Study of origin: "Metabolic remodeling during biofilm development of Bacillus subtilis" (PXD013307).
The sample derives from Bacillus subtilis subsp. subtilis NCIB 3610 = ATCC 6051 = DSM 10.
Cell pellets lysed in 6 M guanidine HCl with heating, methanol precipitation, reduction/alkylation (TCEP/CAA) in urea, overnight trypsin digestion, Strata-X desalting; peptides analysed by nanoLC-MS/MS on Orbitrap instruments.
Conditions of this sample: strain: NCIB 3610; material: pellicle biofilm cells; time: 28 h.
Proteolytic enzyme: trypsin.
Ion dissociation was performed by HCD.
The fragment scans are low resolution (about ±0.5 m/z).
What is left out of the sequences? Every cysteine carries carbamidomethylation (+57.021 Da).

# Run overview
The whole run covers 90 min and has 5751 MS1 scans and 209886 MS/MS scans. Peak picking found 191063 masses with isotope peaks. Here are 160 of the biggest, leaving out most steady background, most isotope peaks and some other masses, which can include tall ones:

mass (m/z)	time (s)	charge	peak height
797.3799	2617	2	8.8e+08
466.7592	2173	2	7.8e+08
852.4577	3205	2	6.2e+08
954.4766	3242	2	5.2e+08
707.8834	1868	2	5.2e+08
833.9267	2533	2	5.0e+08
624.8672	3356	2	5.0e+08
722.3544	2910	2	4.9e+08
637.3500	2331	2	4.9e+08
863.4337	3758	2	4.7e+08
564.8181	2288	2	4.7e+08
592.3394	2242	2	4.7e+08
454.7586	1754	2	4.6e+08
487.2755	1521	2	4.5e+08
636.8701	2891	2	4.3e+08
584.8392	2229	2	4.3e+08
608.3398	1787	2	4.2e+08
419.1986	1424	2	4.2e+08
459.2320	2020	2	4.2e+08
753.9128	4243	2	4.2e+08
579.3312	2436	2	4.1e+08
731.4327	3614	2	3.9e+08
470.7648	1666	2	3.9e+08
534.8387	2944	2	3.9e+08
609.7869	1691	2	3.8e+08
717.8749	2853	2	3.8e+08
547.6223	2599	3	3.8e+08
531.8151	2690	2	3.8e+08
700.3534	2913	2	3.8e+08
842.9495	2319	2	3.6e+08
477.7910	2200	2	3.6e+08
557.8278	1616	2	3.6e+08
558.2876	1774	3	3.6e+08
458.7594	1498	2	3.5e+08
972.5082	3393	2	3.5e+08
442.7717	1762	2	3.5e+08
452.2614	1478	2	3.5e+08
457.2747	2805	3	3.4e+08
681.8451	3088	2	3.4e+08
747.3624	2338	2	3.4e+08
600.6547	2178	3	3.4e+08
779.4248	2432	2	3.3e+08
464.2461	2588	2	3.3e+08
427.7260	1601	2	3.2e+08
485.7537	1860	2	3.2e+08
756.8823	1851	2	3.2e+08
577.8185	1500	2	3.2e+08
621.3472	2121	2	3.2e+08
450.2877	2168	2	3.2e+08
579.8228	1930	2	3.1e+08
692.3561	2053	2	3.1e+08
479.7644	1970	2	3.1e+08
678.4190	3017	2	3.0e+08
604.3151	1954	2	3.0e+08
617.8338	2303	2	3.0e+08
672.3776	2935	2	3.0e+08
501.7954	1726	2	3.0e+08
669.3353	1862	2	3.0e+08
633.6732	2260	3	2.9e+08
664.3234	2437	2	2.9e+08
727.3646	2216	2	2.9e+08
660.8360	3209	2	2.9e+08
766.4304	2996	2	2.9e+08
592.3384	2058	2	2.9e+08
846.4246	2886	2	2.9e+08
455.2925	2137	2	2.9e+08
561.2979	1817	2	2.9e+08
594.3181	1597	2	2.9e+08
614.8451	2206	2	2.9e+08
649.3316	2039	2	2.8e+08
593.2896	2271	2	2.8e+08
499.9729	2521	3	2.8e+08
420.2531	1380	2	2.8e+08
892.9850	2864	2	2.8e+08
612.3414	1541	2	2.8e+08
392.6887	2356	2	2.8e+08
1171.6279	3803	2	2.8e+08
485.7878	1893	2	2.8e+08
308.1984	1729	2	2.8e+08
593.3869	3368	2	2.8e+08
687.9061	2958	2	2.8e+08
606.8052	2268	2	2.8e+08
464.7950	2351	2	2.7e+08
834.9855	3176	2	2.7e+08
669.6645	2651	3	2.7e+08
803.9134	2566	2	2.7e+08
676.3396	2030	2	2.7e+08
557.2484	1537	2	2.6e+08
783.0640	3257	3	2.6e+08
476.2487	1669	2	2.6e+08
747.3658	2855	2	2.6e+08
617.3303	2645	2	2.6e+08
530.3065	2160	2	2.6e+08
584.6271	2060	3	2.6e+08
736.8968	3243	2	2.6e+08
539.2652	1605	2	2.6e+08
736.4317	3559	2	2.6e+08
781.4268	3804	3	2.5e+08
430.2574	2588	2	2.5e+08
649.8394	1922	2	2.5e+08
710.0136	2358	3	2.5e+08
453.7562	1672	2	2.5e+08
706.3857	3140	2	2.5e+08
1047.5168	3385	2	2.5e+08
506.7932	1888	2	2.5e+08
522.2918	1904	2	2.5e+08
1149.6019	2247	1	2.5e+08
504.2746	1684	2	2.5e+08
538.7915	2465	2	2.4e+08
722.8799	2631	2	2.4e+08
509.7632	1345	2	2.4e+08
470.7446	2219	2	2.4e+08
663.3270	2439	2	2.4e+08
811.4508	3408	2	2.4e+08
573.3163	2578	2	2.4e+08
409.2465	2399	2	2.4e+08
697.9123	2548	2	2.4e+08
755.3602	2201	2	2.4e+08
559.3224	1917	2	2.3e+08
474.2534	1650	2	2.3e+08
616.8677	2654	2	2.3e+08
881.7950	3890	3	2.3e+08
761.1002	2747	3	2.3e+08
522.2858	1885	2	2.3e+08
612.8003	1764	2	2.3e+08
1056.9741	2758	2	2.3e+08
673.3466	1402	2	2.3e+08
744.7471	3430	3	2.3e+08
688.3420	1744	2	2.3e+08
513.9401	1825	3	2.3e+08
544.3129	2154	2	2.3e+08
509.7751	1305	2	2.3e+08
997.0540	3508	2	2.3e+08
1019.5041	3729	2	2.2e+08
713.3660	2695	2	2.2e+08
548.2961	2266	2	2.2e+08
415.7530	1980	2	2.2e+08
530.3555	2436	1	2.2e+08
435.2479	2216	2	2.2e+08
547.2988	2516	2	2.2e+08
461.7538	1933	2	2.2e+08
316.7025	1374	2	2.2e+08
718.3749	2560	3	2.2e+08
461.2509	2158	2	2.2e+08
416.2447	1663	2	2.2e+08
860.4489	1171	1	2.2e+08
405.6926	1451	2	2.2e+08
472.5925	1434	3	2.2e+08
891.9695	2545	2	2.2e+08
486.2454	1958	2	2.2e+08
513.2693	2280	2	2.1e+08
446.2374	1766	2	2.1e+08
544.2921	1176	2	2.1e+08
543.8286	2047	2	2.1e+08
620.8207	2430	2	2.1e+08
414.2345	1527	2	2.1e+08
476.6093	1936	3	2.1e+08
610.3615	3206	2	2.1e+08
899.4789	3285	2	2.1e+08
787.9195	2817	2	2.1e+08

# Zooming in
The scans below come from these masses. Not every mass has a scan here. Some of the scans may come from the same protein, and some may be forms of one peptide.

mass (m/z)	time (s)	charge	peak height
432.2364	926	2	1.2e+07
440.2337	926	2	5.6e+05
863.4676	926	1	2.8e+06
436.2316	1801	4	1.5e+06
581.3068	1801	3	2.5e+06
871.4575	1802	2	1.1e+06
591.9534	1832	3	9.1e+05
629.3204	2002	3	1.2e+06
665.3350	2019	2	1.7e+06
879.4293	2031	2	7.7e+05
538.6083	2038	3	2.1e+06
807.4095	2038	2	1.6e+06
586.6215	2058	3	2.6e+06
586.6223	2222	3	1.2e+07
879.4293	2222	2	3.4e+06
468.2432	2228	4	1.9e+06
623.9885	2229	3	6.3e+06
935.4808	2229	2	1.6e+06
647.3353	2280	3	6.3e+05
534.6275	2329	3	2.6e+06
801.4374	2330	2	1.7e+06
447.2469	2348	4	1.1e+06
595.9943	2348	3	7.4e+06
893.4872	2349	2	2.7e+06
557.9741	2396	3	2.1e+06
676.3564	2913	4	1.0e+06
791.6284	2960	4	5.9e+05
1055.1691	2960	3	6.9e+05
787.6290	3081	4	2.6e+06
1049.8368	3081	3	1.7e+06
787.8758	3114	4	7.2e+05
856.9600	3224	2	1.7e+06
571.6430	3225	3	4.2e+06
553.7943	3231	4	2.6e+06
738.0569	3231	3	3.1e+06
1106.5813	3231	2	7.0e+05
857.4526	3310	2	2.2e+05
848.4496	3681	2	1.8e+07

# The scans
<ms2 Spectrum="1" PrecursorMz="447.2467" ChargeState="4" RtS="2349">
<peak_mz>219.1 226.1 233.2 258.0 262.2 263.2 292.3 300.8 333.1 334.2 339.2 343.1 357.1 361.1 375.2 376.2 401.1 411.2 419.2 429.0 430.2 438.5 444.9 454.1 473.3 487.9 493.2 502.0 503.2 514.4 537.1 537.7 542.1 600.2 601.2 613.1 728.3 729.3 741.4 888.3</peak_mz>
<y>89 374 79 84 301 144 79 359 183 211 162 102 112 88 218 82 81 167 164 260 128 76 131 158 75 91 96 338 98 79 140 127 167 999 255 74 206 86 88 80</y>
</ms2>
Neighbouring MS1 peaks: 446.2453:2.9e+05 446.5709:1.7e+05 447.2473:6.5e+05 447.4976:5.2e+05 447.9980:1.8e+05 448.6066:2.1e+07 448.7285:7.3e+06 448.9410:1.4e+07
Assignments: y2 +DK = 262.2; y3 +I = 375.2; y4 +Q = 503.2; y5 +P = 600.2; y5^2 = 300.8; b6 = 741.4; b7 +F = 888.3; b7^2 = 444.9; b8^2 +N = 502.0; b9^2 +A = 537.1; y9-18^2 = 514.4; b3-18 = 411.2; a3 = 401.1; y3-18 or y6^2 = 357.1; b8-17^2 or b8-18^2 = 493.2; y5 isotope = 601.2
Top hit: KHYQIAFNAIPQIDK (secure, 99%)

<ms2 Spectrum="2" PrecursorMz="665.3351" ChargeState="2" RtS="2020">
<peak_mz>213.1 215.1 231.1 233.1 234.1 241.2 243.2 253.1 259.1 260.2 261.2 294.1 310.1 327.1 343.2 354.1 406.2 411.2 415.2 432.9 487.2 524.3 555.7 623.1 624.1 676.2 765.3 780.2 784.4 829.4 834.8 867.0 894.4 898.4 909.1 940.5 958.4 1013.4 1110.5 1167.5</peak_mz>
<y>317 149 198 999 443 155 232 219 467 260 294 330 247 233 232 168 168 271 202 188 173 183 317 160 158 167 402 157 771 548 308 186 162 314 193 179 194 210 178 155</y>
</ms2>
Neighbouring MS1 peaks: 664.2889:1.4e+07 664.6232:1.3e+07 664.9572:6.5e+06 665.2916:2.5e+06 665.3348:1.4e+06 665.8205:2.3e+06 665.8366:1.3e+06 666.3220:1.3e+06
Assignments: y3 +PVK = 343.2; y7 = 829.4; y7^2 = 415.2; y8 +E = 958.4; b2 +EE = 259.1; y8-18 = 940.5; b2-18 = 241.2; b3-18 = 354.1; a2 = 231.1
Top hit: EEIEPEIM(ox)PVK (probable, 90%)

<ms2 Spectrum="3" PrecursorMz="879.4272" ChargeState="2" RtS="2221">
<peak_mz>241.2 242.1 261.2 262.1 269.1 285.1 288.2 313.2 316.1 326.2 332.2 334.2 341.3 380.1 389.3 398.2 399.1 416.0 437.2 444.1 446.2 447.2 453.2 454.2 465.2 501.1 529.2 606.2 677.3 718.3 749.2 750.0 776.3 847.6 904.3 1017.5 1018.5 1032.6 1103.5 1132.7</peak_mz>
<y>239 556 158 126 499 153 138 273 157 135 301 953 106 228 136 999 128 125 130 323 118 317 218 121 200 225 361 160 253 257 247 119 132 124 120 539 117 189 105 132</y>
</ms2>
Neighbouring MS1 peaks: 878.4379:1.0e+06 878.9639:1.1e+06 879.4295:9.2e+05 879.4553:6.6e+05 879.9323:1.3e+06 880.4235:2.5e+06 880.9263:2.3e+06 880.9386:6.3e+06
Assignments: y5 = 606.2; y6 +A = 677.3; y7 +V = 776.3; y8 +Q = 904.3; y8^2 = 453.2; y9 +L = 1017.5; y13^2 = 749.2; b2 +IM(ox) = 261.2; b3 +H = 398.2; b4 +M = 529.2; b3-18 = 380.1; a4 = 501.1; b3 isotope = 399.1; y9 isotope = 1018.5
Top hit: IM(ox)HMPDLQVAATCVR (secure, 98%)

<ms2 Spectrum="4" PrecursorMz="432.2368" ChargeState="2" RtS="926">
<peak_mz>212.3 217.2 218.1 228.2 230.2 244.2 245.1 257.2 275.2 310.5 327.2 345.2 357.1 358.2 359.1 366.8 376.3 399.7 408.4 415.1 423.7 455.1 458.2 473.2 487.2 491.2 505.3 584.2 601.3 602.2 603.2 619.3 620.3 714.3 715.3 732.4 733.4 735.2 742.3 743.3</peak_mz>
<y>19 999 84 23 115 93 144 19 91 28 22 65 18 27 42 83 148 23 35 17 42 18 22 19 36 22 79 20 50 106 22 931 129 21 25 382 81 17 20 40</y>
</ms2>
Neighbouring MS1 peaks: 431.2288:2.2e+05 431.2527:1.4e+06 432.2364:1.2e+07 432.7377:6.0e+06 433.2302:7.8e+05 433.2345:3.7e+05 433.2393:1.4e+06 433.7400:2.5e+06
Assignments: y2 +KK = 275.2; y3 +T = 376.3; y4 +E = 505.3; y5 +N = 619.3; y6 +I = 732.4; y6^2 = 366.8; b2 +MI = 245.1; y3-18 = 358.2; y4-18 = 487.2; y4-18^2 = 244.2; y5-18 = 601.3; y5-17 = 602.2; y6-18 = 714.3; y6-17 = 715.3; a2 = 217.2; y5-17 isotope = 603.2; y5 isotope = 620.3; y6 isotope = 733.4
Top hit: MINETKK (secure, 99%)

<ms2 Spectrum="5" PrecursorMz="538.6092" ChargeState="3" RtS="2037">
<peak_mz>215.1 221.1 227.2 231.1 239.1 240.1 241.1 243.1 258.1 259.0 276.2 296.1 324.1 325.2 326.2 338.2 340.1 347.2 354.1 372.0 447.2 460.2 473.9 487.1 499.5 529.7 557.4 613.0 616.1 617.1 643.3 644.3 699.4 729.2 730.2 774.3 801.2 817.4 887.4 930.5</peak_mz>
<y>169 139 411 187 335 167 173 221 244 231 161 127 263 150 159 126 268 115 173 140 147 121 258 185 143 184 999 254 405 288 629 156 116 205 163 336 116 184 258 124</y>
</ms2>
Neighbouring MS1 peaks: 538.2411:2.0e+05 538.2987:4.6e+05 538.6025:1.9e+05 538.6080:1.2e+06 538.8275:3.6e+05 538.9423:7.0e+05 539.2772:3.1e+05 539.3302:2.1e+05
Assignments: y4 = 447.2; y6 +PV = 643.3; y7 +M = 774.3; y8 +I = 887.4; y10^2 +PE = 557.4; b2-18 = 241.1; b3-18 = 354.1; a2 = 231.1; b3 or y10^3 = 372.0; y6 isotope = 644.3
Top hit: EEIEPEIMPVKGDK (secure, 99%)

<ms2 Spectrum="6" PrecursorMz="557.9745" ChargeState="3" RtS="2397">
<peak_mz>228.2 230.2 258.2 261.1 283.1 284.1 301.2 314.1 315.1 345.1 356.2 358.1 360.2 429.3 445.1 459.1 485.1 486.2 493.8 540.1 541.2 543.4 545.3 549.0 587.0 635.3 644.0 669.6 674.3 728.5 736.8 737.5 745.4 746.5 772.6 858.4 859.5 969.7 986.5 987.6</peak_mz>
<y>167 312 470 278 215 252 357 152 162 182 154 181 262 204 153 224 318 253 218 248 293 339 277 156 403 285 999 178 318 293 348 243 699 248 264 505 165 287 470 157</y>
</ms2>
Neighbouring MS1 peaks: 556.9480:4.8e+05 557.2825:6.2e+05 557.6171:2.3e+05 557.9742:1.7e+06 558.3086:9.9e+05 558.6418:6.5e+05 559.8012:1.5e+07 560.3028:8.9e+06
Assignments: y2 +K(but)K = 345.1; y4 +SL = 545.3; y5 +E = 674.3; y6 +A = 745.4; y7 +I = 858.4; y8 +Q = 986.5; y8^2 = 493.8; y9^2 +V = 543.4; y11^2 +NS = 644.0; y12^2 +W = 736.8; y13^2 +A = 772.6; a4 = 358.1; y10^2 or b6 = 587.0; y6 isotope = 746.5; y7 isotope = 859.5; y8 isotope = 987.6
Top hit: GAAWNSVQIAESLK(but)K (uncertain, 60%) / GAAWNSVQIAESLKK(but) (outside chance, 15%) / other (outside chance, 25%)
The peaks do not settle the modification site.

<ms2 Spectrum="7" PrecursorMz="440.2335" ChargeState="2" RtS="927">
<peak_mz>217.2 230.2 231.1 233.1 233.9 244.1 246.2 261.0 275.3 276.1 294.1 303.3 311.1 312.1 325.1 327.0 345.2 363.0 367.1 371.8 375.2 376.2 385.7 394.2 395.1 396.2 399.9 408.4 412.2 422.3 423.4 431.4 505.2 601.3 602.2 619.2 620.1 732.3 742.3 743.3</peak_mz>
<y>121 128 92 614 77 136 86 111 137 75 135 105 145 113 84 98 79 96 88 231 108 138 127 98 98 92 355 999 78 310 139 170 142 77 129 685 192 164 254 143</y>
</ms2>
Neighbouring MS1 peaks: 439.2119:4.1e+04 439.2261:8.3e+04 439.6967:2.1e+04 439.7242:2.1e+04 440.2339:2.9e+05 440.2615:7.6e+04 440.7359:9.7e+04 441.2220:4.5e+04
Compared with scan 4, the neutral mass is about 15.99 Da heavier. The peaks in common include that scan's y2, y3, y4, y5 and y6. Shifted by that mass: scan 4's b2 to 261.0.
Assignments: y2 +KK = 275.3; y3 +T = 376.2; y4 +E = 505.2; y5 +N = 619.2; y6 +I = 732.3; b2 +M(ox)I = 261.0; b3 +N = 375.2; y5-18 = 601.3; y5-17 = 602.2; a2 = 233.1; p-18^2 = 431.4; y5 isotope = 620.1
Top hit: M(ox)INETKK (secure, 99%)

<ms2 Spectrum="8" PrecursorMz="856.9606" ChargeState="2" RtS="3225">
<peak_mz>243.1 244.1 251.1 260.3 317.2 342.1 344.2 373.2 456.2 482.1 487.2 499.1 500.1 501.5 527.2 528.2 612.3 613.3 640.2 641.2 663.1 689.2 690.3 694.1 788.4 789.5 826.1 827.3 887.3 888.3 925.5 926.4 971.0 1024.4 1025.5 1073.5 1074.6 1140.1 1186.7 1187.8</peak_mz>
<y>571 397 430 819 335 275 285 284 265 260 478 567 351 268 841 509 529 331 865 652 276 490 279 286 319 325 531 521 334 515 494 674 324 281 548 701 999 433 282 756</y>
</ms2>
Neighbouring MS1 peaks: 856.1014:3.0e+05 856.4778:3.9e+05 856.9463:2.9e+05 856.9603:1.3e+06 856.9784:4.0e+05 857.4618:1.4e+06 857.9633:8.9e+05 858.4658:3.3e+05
Assignments: y2 +LK = 260.3; y3 +L = 373.2; y4 +N = 487.2; y6 +SD = 689.2; y7 +V = 788.4; y8 +V = 887.3; y9 +W = 1073.5; y10 +L = 1186.7; b3 +ANG = 243.1; b5 +FH = 527.2; b6 +L = 640.2; b7 +W = 826.1; b8 +V = 925.5; b9 +V = 1024.4; y6 isotope = 690.3
Top hit: ANGFHLWVVSDNLLK (secure, 99%)

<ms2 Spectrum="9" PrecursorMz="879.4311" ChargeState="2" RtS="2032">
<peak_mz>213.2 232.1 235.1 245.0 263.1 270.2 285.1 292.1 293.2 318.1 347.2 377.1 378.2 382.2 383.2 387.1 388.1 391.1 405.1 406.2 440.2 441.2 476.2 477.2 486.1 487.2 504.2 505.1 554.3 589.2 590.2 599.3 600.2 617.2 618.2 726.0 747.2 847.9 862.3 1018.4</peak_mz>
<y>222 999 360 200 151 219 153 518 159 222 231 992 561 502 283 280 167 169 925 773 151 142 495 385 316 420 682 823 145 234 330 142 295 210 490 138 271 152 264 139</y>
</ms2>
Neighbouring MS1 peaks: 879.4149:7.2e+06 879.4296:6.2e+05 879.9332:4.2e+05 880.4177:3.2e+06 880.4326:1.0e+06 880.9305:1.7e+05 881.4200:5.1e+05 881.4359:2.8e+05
Assignments: b2 +IM = 245.0; b3 +H = 382.2; y5-17 = 589.2
Top hit: IMHM(ox)PDLQVAATCVR (uncertain, 60%) / other (uncertain, 40%)

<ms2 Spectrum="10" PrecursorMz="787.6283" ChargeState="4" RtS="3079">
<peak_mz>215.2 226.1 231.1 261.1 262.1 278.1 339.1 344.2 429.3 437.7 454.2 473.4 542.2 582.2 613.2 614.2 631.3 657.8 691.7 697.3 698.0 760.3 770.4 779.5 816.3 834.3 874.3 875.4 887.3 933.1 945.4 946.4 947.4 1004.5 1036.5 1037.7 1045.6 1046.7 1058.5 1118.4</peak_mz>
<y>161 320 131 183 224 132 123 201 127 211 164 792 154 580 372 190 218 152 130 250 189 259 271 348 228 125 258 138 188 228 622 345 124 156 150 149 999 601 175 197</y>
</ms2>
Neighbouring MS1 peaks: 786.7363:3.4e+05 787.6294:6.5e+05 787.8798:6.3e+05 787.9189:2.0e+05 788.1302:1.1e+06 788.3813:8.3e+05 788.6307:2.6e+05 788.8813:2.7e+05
Assignments: y2 +MK = 278.1; y9 = 1118.4; y15^2 = 933.1; y17^2 +PQ = 1045.6; y17^3 = 697.3; b3^2 +HYQ = 215.2; b4 +I = 542.2; b5 +A = 613.2; b6 +F = 760.3; b7 +N = 874.3; b7^2 = 437.7; b8 +A = 945.4; b8^2 = 473.4; b9 +I = 1058.5; y2-17 = 261.1; y17-18^2 = 1036.5; y8 or y25^3 = 1004.5; b5 isotope = 614.2; b7 isotope = 875.4; b8 isotope = 946.4
Top hit: HYQIAFNAIPQIDKFQDNGYTFEEMK (probable, 90%)

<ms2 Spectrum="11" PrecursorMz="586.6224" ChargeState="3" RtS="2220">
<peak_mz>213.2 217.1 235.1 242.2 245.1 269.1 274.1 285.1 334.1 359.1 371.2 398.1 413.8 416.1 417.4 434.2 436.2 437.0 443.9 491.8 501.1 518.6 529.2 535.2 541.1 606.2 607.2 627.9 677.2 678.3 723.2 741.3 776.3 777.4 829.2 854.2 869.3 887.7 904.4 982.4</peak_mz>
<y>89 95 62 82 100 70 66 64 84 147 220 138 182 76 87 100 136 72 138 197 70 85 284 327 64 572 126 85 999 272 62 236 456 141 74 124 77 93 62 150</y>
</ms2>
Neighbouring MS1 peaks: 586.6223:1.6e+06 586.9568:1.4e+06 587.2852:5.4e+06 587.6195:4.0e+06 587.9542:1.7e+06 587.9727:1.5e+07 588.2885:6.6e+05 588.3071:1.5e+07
Same neutral mass as scan 3, at another charge and at about the same time. Shared peaks include scan 3's b3, b4, y5, y6, y7 and y8.
Assignments: y2 +VR = 274.1; y3 +C = 434.2; y4 +T = 535.2; y5 +A = 606.2; y6 +A = 677.2; y7 +V = 776.3; y8 +Q = 904.4; b3 +IM(ox)H = 398.1; b4 +M = 529.2; b6 +PD = 741.3; b6^2 = 371.2; b7 +L = 854.2; b8 +Q = 982.4; b8^2 = 491.8; b9^2 +V = 541.1; y3-18 = 416.1; b6-18 = 723.2; a4 = 501.1; y5 isotope = 607.2; y6 isotope = 678.3; y7 isotope = 777.4
Top hit: IM(ox)HMPDLQVAATCVR (favoured, 70%) / IMHM(ox)PDLQVAATCVR (outside chance, 30%)
The peaks do not settle the modification site.

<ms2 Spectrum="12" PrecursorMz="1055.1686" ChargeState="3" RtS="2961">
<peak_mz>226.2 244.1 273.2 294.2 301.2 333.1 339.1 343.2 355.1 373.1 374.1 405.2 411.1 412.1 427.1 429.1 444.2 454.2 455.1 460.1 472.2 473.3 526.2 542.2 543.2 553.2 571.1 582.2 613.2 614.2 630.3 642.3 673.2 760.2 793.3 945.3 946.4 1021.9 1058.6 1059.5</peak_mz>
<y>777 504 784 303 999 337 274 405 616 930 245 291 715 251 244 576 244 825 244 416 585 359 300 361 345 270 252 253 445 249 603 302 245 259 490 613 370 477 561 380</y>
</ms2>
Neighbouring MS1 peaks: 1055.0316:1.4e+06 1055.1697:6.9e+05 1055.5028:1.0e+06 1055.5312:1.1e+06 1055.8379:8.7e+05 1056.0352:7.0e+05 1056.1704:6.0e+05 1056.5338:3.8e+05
Compared with scan 10, this peptide measures about 16.00 Da heavier. The peaks in common include scan 10's b4, b5, b8 and b9. Shifted by that mass: that scan's y2 to 294.2.
Assignments: y2 +M(ox)K = 294.2; b2 +HY = 301.2; b3 +Q = 429.1; b4 +I = 542.2; b5 +A = 613.2; b8 +FNA = 945.3; b9 +I = 1058.6; b11^2 +PQ = 642.3; y3-18 = 405.2; b3-18 = 411.1; a2 = 273.2; b8 isotope = 946.4; b9 isotope = 1059.5
Top hit: HYQIAFNAIPQIDKFQDNGYTFEEM(ox)K (probable, 90%)

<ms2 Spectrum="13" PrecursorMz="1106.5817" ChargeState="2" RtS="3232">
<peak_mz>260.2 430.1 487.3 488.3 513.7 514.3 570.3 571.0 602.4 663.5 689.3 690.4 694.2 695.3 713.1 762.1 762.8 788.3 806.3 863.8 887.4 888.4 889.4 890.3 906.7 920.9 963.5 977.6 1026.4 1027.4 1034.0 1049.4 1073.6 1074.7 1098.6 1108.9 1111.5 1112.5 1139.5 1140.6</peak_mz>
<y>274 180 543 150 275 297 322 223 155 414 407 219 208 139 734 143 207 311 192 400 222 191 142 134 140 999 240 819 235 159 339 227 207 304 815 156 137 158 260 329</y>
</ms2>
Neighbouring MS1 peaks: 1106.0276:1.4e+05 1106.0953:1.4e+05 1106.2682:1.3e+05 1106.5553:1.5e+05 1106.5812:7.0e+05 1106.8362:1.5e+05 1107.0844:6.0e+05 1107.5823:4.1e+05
Compared with scan 8, the neutral mass is about 499.24 Da heavier. The peaks in common include that scan's y2, y4, y6, y7, y8 and y9. Moved by the same mass: that scan's b5 to 1026.4 (b9 here), b6 to 1139.5 (b10 here).
Assignments: y2 +LK = 260.2; y4 +NL = 487.3; y5 +D = 602.4; y6 +S = 689.3; y7 +V = 788.3; y8 +V = 887.4; y9 +W = 1073.6; b9 = 1026.4; b9^2 = 513.7; b10 +L = 1139.5; b10^2 = 570.3; b11^2 +W = 663.5; y4 isotope = 488.3; y6 isotope = 690.4; b9 isotope = 1027.4
Top hit: DLDRANGFHLWVVSDNLLK (secure, 99%)

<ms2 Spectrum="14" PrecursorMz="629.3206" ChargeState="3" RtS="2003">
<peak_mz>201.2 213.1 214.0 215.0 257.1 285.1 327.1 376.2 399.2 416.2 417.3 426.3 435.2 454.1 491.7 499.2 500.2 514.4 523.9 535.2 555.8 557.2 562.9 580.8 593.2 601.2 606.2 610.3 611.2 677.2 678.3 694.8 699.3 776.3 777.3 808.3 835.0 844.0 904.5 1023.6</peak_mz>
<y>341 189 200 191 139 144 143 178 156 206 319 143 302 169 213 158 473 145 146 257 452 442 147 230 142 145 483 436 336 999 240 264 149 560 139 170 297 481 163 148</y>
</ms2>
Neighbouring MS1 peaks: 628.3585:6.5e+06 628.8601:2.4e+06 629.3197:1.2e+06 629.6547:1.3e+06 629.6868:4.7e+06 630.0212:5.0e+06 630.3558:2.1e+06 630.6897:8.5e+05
Assignments: y4 = 535.2; y5 +A = 606.2; y6 +A = 677.2; y7 +V = 776.3; y8 +Q = 904.5; b7^2 = 435.2; b8^2 +L = 491.7; b9^2 +Q = 555.8; y2-17 = 257.1; a2 = 214.0; y6 isotope = 678.3; y7 isotope = 777.3
Top hit: KIMHM(ox)PDLQVAATCVR (uncertain, 45%) / KIM(ox)HMPDLQVAATCVR (uncertain, 45%)
The peaks do not settle the modification site.

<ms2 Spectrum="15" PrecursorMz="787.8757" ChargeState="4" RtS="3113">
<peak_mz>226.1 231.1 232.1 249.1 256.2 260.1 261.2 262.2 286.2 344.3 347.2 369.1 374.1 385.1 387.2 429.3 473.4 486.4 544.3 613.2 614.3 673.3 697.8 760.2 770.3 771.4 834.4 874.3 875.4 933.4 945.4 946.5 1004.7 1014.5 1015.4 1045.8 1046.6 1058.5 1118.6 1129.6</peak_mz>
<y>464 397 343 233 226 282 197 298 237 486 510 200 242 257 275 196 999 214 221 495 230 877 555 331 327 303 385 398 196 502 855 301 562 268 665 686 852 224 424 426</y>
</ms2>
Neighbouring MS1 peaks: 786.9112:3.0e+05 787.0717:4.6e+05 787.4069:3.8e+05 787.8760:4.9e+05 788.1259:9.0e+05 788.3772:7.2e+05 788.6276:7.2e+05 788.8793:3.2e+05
Against scan 10, the neutral mass is about 0.99 Da heavier. Recurring here: that scan's b6, b7, b8, b8^2, b9, y15^2, y17^2 and y17^3.
Assignments: y15^2 = 933.4; y17^2 +PQ = 1045.8; y17^3 = 697.8; y25^3 = 1004.7; b3 +HYQ = 429.3; b5 +IA = 613.2; b6 +F = 760.2; b7 +N = 874.3; b8 +A = 945.4; b8^2 = 473.4; b9 +I = 1058.5; b17^2 = 1015.4; y2-18 = 260.1; b5 isotope = 614.3; b7 isotope = 875.4; b8 isotope = 946.5
Top hit: HYQIAFNAIPQIDKFQDN(deam)GYTFEEMK (favoured, 75%) / other (outside chance, 25%)

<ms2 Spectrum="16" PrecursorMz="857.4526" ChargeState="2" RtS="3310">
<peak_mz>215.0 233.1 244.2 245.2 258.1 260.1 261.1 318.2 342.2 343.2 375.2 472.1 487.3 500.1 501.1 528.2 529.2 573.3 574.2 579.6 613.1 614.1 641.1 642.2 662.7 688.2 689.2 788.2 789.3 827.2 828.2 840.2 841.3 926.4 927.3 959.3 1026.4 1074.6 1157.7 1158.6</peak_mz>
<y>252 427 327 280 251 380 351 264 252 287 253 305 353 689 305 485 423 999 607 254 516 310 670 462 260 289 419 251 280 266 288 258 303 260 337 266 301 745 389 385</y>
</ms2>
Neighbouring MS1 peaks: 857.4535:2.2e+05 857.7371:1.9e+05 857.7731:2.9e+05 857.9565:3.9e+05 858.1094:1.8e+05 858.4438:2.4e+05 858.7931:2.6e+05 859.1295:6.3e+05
Compared with scan 8, this peptide measures about 0.98 Da heavier. The peaks in common include that scan's y2, y4, y6 and y7.
Assignments: y2 +LK = 260.1; y4 +NL = 487.3; y6 +SD = 689.2; y7 +V = 788.2; b3 +AN(deam)G = 244.2; b5 +FH = 528.2; b6 +L = 641.1; b7 +W = 827.2; b8 +V = 926.4
Top hit: AN(deam)GFHLWVVSDNLLK (probable, 95%)

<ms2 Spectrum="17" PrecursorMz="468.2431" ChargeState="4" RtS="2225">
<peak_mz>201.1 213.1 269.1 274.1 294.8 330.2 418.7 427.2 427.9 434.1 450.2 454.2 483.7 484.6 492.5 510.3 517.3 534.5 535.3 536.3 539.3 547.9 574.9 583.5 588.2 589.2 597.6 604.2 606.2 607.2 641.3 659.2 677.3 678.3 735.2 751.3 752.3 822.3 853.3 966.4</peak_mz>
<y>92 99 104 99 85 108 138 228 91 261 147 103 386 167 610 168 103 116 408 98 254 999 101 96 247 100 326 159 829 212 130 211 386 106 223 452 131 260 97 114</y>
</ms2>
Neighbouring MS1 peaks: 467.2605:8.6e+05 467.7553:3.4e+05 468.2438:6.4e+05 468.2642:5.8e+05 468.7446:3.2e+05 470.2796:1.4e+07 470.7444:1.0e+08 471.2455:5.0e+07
Against scan 3, the neutral mass is about 112.10 Da heavier. Shared peaks include that scan's y5 and y6. Moved by the same mass: that scan's b3 to 510.3 (b4 here), b4 to 641.3 (b5 here).
Assignments: y2 +VR = 274.1; y3 +C = 434.1; y4 +T = 535.3; y5 +A = 606.2; y6 +A = 677.3; b4 = 510.3; b5 +M = 641.3; b7 +PD = 853.3; b7^2 = 427.2; b8 +L = 966.4; b8^2 = 483.7; b9^2 +Q = 547.9; b10^2 +V = 597.6; y4-18 = 517.3; y5-18 or b10-18^2 = 588.2; y6-18 or b12-18^2 = 659.2; y4 isotope = 536.3; y5 isotope = 607.2; y6 isotope = 678.3
Top hit: KIMHMPDLQVAATCVR (secure, 99%)

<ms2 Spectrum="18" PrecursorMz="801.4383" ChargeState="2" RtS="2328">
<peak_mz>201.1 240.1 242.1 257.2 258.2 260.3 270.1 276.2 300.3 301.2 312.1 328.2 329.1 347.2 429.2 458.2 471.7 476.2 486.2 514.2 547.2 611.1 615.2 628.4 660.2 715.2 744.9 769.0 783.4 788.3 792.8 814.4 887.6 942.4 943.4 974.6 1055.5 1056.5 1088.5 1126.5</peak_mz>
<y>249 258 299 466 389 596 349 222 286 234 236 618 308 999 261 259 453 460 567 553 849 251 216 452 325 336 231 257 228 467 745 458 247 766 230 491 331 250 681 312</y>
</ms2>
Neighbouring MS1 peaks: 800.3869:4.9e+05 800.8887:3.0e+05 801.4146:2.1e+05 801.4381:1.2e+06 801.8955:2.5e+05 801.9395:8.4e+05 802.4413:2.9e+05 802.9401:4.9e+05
Assignments: y2 +LK = 260.3; y3 +S = 347.2; y4 +E = 476.2; y5 +A = 547.2; y6 +I = 660.2; y7 +Q = 788.3; y8 +V = 887.6; y9 +S = 974.6; y10 +N = 1088.5; b3 +KGA = 257.2; b4 +A = 328.2; b5 +W = 514.2; b6 +N = 628.4; b7 +S = 715.2; b8 +V = 814.4; b9 +Q = 942.4; b9^2 = 471.7; b10 +I = 1055.5; b11 +A = 1126.5; y2-18 = 242.1; y4-18 = 458.2; b3-17 = 240.1; b6-17 = 611.1; a4 = 300.3; b9 isotope = 943.4; b10 isotope = 1056.5
Top hit: KGAAWNSVQIAESLK (secure, 99%)

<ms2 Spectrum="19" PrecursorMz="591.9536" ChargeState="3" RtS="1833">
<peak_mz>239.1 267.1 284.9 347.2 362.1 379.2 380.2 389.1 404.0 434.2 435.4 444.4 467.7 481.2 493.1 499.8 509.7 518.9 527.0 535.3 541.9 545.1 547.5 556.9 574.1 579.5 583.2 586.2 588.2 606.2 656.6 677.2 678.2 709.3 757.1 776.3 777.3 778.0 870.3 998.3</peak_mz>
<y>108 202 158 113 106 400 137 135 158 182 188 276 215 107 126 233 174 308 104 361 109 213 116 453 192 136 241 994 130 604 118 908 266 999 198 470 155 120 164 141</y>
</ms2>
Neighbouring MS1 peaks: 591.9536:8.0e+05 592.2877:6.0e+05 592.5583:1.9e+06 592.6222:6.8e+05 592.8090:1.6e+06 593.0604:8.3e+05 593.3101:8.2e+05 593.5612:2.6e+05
Relative to scan 3, this peptide measures about 16.00 Da heavier. Recurring here: that scan's y5, y6 and y7. Shifted by that mass: that scan's b4 to 545.1.
Assignments: y3 +CVR = 434.2; y4 +T = 535.3; y5 +A = 606.2; y6 +A = 677.2; y7 +V = 776.3; y7^2 = 389.1; y9^2 +LQ = 509.7; b4 = 545.1; b6^2 +PD = 379.2; b7 +L = 870.3; b8 +Q = 998.3; b8^2 = 499.8; y5-18 = 588.2; b6 or y13^2 = 757.1; p-18^3 = 586.2; y6 isotope = 678.2; y7 isotope = 777.3
Top hit: IM(ox)HM(ox)PDLQVAATCVR (secure, 99%)

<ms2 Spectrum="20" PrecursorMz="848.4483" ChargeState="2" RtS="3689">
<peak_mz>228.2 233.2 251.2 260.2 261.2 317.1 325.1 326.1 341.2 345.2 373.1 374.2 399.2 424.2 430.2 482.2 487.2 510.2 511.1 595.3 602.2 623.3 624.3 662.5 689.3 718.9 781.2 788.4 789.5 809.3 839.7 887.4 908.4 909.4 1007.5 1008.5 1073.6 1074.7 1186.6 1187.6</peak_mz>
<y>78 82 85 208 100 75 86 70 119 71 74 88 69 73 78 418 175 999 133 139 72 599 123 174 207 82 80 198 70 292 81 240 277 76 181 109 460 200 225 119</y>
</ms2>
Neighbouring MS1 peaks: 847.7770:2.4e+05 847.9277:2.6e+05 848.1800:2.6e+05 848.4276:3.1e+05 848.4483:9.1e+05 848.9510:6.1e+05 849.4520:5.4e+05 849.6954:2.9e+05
Relative to scan 8, this peptide measures about 17.02 Da lighter. The peaks in common include scan 8's y2, y4, y6, y7, y8, y9 and y10. Shifted by that mass: that scan's b5 to 510.2, b6 to 623.3, b7 to 809.3, b8 to 908.4, b9 to 1007.5.
Assignments: y2 +LK = 260.2; y4 +NL = 487.2; y5 +D = 602.2; y6 +S = 689.3; y7 +V = 788.4; y8 +V = 887.4; y9 +W = 1073.6; y10 +L = 1186.6; b5 = 510.2; b6 +L = 623.3; b7 +W = 809.3; b8 +V = 908.4; b9 +V = 1007.5; b13^2 = 718.9; a4 = 345.2; a5 = 482.2; a6 = 595.3; y11^2 or b12^2 = 662.5; p-18^2 = 839.7; b5 isotope = 511.1; b6 isotope = 624.3; y7 isotope = 789.5; b8 isotope = 909.4; b9 isotope = 1008.5; y9 isotope = 1074.7; y10 isotope = 1187.6
Top hit: AN(-nh3)GFHLWVVSDNLLK (favoured, 70%) / other (outside chance, 30%)

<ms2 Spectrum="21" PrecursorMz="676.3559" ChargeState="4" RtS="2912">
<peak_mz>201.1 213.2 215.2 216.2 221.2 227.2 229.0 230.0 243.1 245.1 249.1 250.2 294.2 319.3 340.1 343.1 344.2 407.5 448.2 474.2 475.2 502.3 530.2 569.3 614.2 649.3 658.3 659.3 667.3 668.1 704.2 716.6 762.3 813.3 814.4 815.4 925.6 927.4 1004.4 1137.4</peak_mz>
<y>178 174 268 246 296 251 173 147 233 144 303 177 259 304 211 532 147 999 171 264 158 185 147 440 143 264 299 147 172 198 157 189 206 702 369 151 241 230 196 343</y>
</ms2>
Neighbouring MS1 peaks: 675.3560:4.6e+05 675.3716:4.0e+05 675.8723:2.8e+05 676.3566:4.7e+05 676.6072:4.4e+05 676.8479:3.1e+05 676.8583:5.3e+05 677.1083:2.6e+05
Assignments: y3 +PVK = 343.1; y4 +M = 474.2; y5^2 +I = 294.2; y7 +PE = 813.3; y7^2 = 407.5; y16^2 = 927.4; b2 +EL = 243.1; y5-18 = 569.3; b6-18 = 704.2; a2 = 215.2; y7 isotope = 814.4
Top hit: ELYSQTQAILNKEEIEPEIMPVK (probable, 90%)

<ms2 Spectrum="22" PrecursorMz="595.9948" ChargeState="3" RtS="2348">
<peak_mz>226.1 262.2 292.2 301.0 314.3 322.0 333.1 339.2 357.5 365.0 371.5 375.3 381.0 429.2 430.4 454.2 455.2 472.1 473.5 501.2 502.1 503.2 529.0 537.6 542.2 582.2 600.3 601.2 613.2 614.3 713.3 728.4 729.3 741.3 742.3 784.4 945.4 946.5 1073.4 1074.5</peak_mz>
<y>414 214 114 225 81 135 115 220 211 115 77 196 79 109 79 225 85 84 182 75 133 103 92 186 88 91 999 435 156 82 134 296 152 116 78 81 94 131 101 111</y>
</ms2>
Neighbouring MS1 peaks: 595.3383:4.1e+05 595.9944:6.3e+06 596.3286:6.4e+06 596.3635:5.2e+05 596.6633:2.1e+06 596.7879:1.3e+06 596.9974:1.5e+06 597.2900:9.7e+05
Same neutral mass as scan 1, in a different charge state and at about the same time. The peaks in common include scan 1's b6, b8^2, b9^2, y2, y3 and y5.
Assignments: y2 +DK = 262.2; y3 +I = 375.3; y5 +PQ = 600.3; y6 +I = 713.3; y7 +A = 784.4; b3 +KHY = 429.2; b6 +QIA = 741.3; b6^2 = 371.5; b8^2 +FN = 502.1; b9 +A = 1073.4; b9^2 = 537.6; y5-18 = 582.2; y5 isotope = 601.2
Top hit: KHYQIAFNAIPQIDK (secure, 99%)

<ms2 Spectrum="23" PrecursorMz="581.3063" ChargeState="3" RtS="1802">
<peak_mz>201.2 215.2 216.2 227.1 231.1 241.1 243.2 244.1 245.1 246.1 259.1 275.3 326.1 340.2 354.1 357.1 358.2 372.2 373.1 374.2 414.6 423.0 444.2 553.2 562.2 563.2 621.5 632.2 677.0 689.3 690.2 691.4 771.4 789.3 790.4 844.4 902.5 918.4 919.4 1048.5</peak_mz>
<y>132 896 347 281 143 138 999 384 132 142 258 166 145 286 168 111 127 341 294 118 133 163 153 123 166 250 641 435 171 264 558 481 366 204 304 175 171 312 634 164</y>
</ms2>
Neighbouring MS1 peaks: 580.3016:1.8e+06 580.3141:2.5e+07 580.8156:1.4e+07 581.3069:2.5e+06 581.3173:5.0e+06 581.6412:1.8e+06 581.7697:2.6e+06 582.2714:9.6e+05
Against scan 5, this peptide measures about 128.09 Da heavier. Moved by the same mass, divided by the ion's charge: scan 5's y6 to 771.4 (y7 here), y7 to 902.5 (y8 here), y10^2 to 621.5 (y11^2 here).
Assignments: y2 +KK = 275.3; y7 = 771.4; y8 +M = 902.5; y11^2 +PEI = 621.5; y11^3 = 414.6; b2 +EE = 259.1; b3 +I = 372.2; b2-18 = 241.1; b3-18 = 354.1; a2 = 231.1; b12^2 or y12-18^2 = 677.0
Top hit: EEIEPEIMPVKGDKK (secure, 99%)

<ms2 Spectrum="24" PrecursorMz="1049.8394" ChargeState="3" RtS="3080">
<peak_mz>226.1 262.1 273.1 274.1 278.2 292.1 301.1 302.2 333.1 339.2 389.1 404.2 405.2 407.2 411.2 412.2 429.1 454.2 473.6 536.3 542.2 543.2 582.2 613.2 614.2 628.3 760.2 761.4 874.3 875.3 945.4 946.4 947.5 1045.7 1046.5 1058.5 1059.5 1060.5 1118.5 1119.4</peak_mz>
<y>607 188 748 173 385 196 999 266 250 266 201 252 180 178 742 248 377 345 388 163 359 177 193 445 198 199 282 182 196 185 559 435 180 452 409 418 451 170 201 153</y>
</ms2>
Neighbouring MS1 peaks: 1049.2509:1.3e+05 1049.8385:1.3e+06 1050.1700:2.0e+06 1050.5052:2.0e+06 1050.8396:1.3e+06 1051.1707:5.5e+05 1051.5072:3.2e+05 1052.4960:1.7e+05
Same neutral mass as scan 10, in a different charge state and at about the same time. Shared peaks include that scan's b5, b6, b7, b8, b9, y2, y9 and y17^2.
Assignments: y2 +MK = 278.2; y3 +E = 407.2; y4 +E = 536.3; y9 = 1118.5; y17^2 = 1045.7; b2 +HY = 301.1; b3 +Q = 429.1; b4 +I = 542.2; b5 +A = 613.2; b6 +F = 760.2; b7 +N = 874.3; b8 +A = 945.4; b9 +I = 1058.5; y3-18 = 389.1; b3-18 = 411.2; a2 = 273.1; b3-18 isotope = 412.2; b5 isotope = 614.2; y9 isotope = 1119.4
Top hit: HYQIAFNAIPQIDKFQDNGYTFEEMK (secure, 99%)

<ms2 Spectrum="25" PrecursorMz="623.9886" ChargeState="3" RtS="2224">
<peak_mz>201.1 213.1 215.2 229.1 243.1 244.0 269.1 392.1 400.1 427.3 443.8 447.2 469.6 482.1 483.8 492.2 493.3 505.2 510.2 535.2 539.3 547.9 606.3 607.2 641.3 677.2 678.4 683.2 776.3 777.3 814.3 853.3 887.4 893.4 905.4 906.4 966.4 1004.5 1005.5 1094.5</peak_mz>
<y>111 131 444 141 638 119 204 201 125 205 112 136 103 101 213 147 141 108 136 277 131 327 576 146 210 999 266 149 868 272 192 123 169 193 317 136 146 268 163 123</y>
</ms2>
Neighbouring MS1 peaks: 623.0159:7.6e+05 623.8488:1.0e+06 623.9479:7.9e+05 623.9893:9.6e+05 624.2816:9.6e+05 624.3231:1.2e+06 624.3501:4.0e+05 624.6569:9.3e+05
Same neutral mass as scan 17, in a different charge state and at about the same time. The peaks in common include scan 17's b7, b7^2, b8, b8^2, b9^2, y4, y5 and y6.
Assignments: y4 = 535.2; y5 +A = 606.3; y6 +A = 677.2; y7 +V = 776.3; b4 = 510.2; b5 +M = 641.3; b7 +PD = 853.3; b7^2 = 427.3; b8 +L = 966.4; b8^2 = 483.8; b9 +Q = 1094.5; b9^2 = 547.9; y8-17 = 887.4; y8-18^2 = 443.8; b4-18 = 492.2; y5 isotope = 607.2; y7 isotope = 777.3
Top hit: KIMHMPDLQVAATCVR (secure, 99%)

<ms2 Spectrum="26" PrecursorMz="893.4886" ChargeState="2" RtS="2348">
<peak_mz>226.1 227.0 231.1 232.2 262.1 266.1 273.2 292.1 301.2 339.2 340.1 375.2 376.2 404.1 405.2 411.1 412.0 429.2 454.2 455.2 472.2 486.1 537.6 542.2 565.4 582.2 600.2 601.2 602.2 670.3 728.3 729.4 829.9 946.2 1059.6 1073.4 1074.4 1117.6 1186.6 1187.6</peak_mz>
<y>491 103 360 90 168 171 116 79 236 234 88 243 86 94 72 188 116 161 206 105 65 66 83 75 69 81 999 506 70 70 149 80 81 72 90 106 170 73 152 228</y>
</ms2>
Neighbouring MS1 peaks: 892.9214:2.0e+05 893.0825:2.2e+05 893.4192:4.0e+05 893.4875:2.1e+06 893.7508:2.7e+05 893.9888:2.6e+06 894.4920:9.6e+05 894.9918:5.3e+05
The same neutral mass as scan 22, in a different charge state and at about the same time. The peaks in common include scan 22's b3, b9, y2, y3 and y5.
Assignments: y2 +DK = 262.1; y3 +I = 375.2; y5 +PQ = 600.2; y14^2 = 829.9; b2 +KH = 266.1; b3 +Y = 429.2; b5 +QI = 670.3; b9 = 1073.4; b10 +I = 1186.6; y4-17 = 486.1; b3-18 = 411.1; y3 isotope = 376.2; y5 isotope = 601.2
Top hit: KHYQIAFNAIPQIDK (secure, 99%)

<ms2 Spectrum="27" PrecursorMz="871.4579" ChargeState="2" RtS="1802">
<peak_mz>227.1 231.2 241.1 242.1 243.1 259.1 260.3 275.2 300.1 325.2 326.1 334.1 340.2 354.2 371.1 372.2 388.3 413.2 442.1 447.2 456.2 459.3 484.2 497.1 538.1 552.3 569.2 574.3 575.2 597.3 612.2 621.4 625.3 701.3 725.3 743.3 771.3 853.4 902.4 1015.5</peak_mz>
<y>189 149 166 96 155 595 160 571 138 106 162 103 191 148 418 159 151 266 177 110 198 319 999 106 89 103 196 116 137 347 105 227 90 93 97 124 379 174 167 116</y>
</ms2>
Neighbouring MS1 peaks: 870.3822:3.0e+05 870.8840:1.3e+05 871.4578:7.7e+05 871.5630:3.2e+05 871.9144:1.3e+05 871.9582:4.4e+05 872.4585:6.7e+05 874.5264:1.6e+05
The same neutral mass as scan 23, in a different charge state and at about the same time. Shared peaks include that scan's b2, y2, y7, y8 and y11^2.
Assignments: y2 +KK = 275.2; y4 +GD = 447.2; y5 +K = 575.2; y7 +PV = 771.3; y8 +M = 902.4; y9 +I = 1015.5; y11^2 +PE = 621.4; b2 +EE = 259.1; b2-18 = 241.1; b3-18 = 354.2; a2 = 231.2
Top hit: EEIEPEIMPVKGDKK (secure, 99%)

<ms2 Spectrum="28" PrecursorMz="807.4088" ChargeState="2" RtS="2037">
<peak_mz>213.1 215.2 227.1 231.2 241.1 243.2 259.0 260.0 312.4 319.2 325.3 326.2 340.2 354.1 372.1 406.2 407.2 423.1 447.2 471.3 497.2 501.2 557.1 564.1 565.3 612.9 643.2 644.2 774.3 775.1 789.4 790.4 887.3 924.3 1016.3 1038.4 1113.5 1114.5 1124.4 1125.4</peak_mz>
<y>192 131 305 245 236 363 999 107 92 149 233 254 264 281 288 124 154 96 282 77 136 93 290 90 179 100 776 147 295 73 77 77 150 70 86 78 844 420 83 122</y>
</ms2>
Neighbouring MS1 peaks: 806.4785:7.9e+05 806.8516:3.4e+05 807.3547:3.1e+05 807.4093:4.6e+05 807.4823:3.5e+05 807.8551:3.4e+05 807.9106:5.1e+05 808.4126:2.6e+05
The same neutral mass as scan 5, in a different charge state and at about the same time. Shared peaks include scan 5's y4, y6, y7 and y8.
Assignments: y3 +GDK = 319.2; y4 +K = 447.2; y6 +PV = 643.2; y7 +M = 774.3; y8 +I = 887.3; y9 +E = 1016.3; y10 +P = 1113.5; b2 +EE = 259.0; b3 +I = 372.1; b4 +E = 501.2; y11-18^2 = 612.9; b2-18 = 241.1; b3-18 = 354.1; a2 = 231.2; y6 isotope = 644.2; y7 isotope = 775.1; y10 isotope = 1114.5
Top hit: EEIEPEIMPVKGDK (secure, 99%)

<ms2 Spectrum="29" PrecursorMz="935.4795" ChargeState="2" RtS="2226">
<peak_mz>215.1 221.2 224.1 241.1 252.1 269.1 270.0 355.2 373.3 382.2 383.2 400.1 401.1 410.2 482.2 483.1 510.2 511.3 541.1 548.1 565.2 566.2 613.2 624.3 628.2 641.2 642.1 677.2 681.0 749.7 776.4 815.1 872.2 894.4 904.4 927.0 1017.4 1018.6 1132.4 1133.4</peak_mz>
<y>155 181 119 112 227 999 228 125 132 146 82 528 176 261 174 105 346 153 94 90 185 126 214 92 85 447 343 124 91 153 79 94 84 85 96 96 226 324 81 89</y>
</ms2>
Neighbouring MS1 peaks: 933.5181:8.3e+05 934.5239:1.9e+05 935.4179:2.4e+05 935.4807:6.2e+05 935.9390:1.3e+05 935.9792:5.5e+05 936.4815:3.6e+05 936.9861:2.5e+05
The same neutral mass as scan 25, at another charge and at about the same time. The peaks in common include that scan's b4, b5, y6 and y7.
Assignments: y6 = 677.2; y7 +V = 776.4; y8 +Q = 904.4; y9 +L = 1017.4; y10 +D = 1132.4; y12^2 +MP = 681.0; y14^2 +MH = 815.1; b3 +KIM = 373.3; b4 +H = 510.2; b5 +M = 641.2; b2-18 = 224.1; b3-18 = 355.2; a4 = 482.2; a5 = 613.2; b4 isotope = 511.3
Top hit: KIMHMPDLQVAATCVR (secure, 99%)

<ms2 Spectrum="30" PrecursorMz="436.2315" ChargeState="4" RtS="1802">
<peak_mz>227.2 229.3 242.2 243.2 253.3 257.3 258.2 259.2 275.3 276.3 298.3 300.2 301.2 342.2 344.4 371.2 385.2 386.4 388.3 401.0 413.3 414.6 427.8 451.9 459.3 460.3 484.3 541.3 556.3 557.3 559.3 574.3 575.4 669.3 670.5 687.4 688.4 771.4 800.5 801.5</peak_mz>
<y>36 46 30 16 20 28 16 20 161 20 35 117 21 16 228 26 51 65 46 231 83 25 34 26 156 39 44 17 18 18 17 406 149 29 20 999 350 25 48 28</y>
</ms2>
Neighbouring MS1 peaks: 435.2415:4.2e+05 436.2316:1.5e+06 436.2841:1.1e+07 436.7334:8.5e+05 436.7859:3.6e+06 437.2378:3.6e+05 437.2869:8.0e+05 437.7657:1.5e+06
Assignments: y2 +KK = 275.3; y7 = 771.4; y7^2 = 386.4; y2-18 = 257.3
Top hit: EEIEPEIMPVKGDKK (probable, 90%)

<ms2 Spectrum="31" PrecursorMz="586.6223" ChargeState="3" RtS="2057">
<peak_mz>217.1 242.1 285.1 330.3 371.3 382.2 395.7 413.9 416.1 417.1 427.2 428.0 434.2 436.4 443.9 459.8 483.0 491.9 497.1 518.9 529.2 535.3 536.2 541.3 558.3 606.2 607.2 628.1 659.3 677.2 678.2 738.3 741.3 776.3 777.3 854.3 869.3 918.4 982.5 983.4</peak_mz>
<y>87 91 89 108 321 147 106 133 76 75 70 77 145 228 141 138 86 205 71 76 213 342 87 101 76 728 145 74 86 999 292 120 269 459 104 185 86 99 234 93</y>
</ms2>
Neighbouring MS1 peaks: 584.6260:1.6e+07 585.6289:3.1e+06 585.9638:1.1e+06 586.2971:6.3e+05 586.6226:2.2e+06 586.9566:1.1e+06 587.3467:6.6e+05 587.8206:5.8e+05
Same neutral mass as scan 3, at another charge, but 3 min earlier. A modification may sit on another residue here, which would move the fragments between the two sites. Recurring here: that scan's b4, y5, y6 and y7.
Assignments: y3 +CVR = 434.2; y4 +T = 535.3; y5 +A = 606.2; y6 +A = 677.2; y7 +V = 776.3; b3 +IMH = 382.2; b4 +M(ox) = 529.2; b6 +PD = 741.3; b6^2 = 371.3; b7 +L = 854.3; b7^2 = 428.0; b8 +Q = 982.5; b8^2 = 491.9; b9^2 +V = 541.3; y3-18 = 416.1; y6-18 = 659.3; y8-18^2 = 443.9; a2 = 217.1; y4 isotope = 536.2; y5 isotope = 607.2; y6 isotope = 678.2; y7 isotope = 777.3; b8 isotope = 983.4
Top hit: IMHM(ox)PDLQVAATCVR (favoured, 75%) / IM(ox)HMPDLQVAATCVR (outside chance, 25%)
The peaks do not settle the modification site.

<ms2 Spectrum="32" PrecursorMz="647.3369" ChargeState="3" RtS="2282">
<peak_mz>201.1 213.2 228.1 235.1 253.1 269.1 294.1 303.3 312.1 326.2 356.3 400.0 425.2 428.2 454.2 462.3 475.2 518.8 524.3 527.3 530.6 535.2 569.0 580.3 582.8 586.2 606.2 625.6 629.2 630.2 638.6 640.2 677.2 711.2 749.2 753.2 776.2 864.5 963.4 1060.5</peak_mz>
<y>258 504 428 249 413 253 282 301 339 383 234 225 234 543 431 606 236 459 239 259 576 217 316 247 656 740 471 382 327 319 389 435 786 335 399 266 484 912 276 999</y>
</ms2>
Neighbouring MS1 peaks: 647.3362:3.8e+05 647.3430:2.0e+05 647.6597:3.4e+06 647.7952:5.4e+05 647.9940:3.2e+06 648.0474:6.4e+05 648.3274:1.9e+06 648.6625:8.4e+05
Compared with scan 29, this peptide measures about 70.04 Da heavier. The peaks in common include scan 29's y6 and y7. Moved by the same mass: that scan's b4 to 580.3, b5 to 711.2.
Assignments: y4 = 535.2; y5 +A = 606.2; y6 +A = 677.2; y7 +V = 776.2; y13^2 = 749.2; b2 +K(but)I = 312.1; b4 +MH = 580.3; b5 +M = 711.2; b5^2 = 356.3; b7^2 +PD = 462.3; b8^2 +L = 518.8; b9^2 +Q = 582.8; b2-18 = 294.1; b3-18 = 425.2
Top hit: K(but)IMHMPDLQVAATCVR (probable, 85%) / other (outside chance, 15%)

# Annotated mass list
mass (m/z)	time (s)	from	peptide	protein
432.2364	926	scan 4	MINETKK	asd
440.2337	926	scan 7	M(ox)INETKK	asd
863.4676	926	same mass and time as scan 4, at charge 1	MINETKK	asd
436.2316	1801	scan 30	EEIEPEIMPVKGDKK	asd
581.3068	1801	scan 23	EEIEPEIMPVKGDKK	asd
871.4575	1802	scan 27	EEIEPEIMPVKGDKK	asd
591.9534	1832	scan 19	IM(ox)HM(ox)PDLQVAATCVR	asd
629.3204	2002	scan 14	KIMHM(ox)PDLQVAATCVR (site uncertain)	asd
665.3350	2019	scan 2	EEIEPEIM(ox)PVK	asd
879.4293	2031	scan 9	IMHM(ox)PDLQVAATCVR (uncertain)	asd, if the peptide is right
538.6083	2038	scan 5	EEIEPEIMPVKGDK	asd
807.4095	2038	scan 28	EEIEPEIMPVKGDK	asd
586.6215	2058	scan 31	IMHM(ox)PDLQVAATCVR (site uncertain)	asd
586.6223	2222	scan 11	IM(ox)HMPDLQVAATCVR (site uncertain)	asd
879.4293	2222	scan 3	IM(ox)HMPDLQVAATCVR	asd
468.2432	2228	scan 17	KIMHMPDLQVAATCVR	asd
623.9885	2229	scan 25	KIMHMPDLQVAATCVR	asd
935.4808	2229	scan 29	KIMHMPDLQVAATCVR	asd
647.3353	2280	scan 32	K(but)IMHMPDLQVAATCVR	asd
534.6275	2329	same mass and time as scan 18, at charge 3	KGAAWNSVQIAESLK	asd
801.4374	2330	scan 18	KGAAWNSVQIAESLK	asd
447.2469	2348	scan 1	KHYQIAFNAIPQIDK	asd
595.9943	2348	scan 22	KHYQIAFNAIPQIDK	asd
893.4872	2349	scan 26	KHYQIAFNAIPQIDK	asd
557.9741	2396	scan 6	GAAWNSVQIAESLK(but)K (uncertain)	asd, if the peptide is right
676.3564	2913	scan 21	ELYSQTQAILNKEEIEPEIMPVK	asd
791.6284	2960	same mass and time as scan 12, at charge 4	HYQIAFNAIPQIDKFQDNGYTFEEM(ox)K	asd
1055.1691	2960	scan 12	HYQIAFNAIPQIDKFQDNGYTFEEM(ox)K	asd
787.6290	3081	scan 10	HYQIAFNAIPQIDKFQDNGYTFEEMK	asd
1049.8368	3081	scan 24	HYQIAFNAIPQIDKFQDNGYTFEEMK	asd
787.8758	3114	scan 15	HYQIAFNAIPQIDKFQDN(deam)GYTFEEMK (uncertain)	asd, if the peptide is right
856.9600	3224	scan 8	ANGFHLWVVSDNLLK	asd
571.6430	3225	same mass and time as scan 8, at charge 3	ANGFHLWVVSDNLLK	asd
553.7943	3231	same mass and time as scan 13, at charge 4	DLDRANGFHLWVVSDNLLK	asd
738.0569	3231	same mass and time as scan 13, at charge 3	DLDRANGFHLWVVSDNLLK	asd
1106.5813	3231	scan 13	DLDRANGFHLWVVSDNLLK	asd
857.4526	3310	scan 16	AN(deam)GFHLWVVSDNLLK	asd
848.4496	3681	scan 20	AN(-nh3)GFHLWVVSDNLLK (uncertain)	asd, if the peptide is right

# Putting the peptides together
- Scans 1, 2, 3, 4, 5, 7, 8, 10, 11, 12, 13, 14, 16, 17, 18, 19, 21, 22, 23, 24, 25, 26, 27, 28, 29, 30, 31 and 32: 12 peptides of Aspartate-semialdehyde dehydrogenase (asd, Q04797). These scans cover residues 169-243 and 309-341 of its 346 residues. Scans 6, 9, 15 and 20 may belong here too.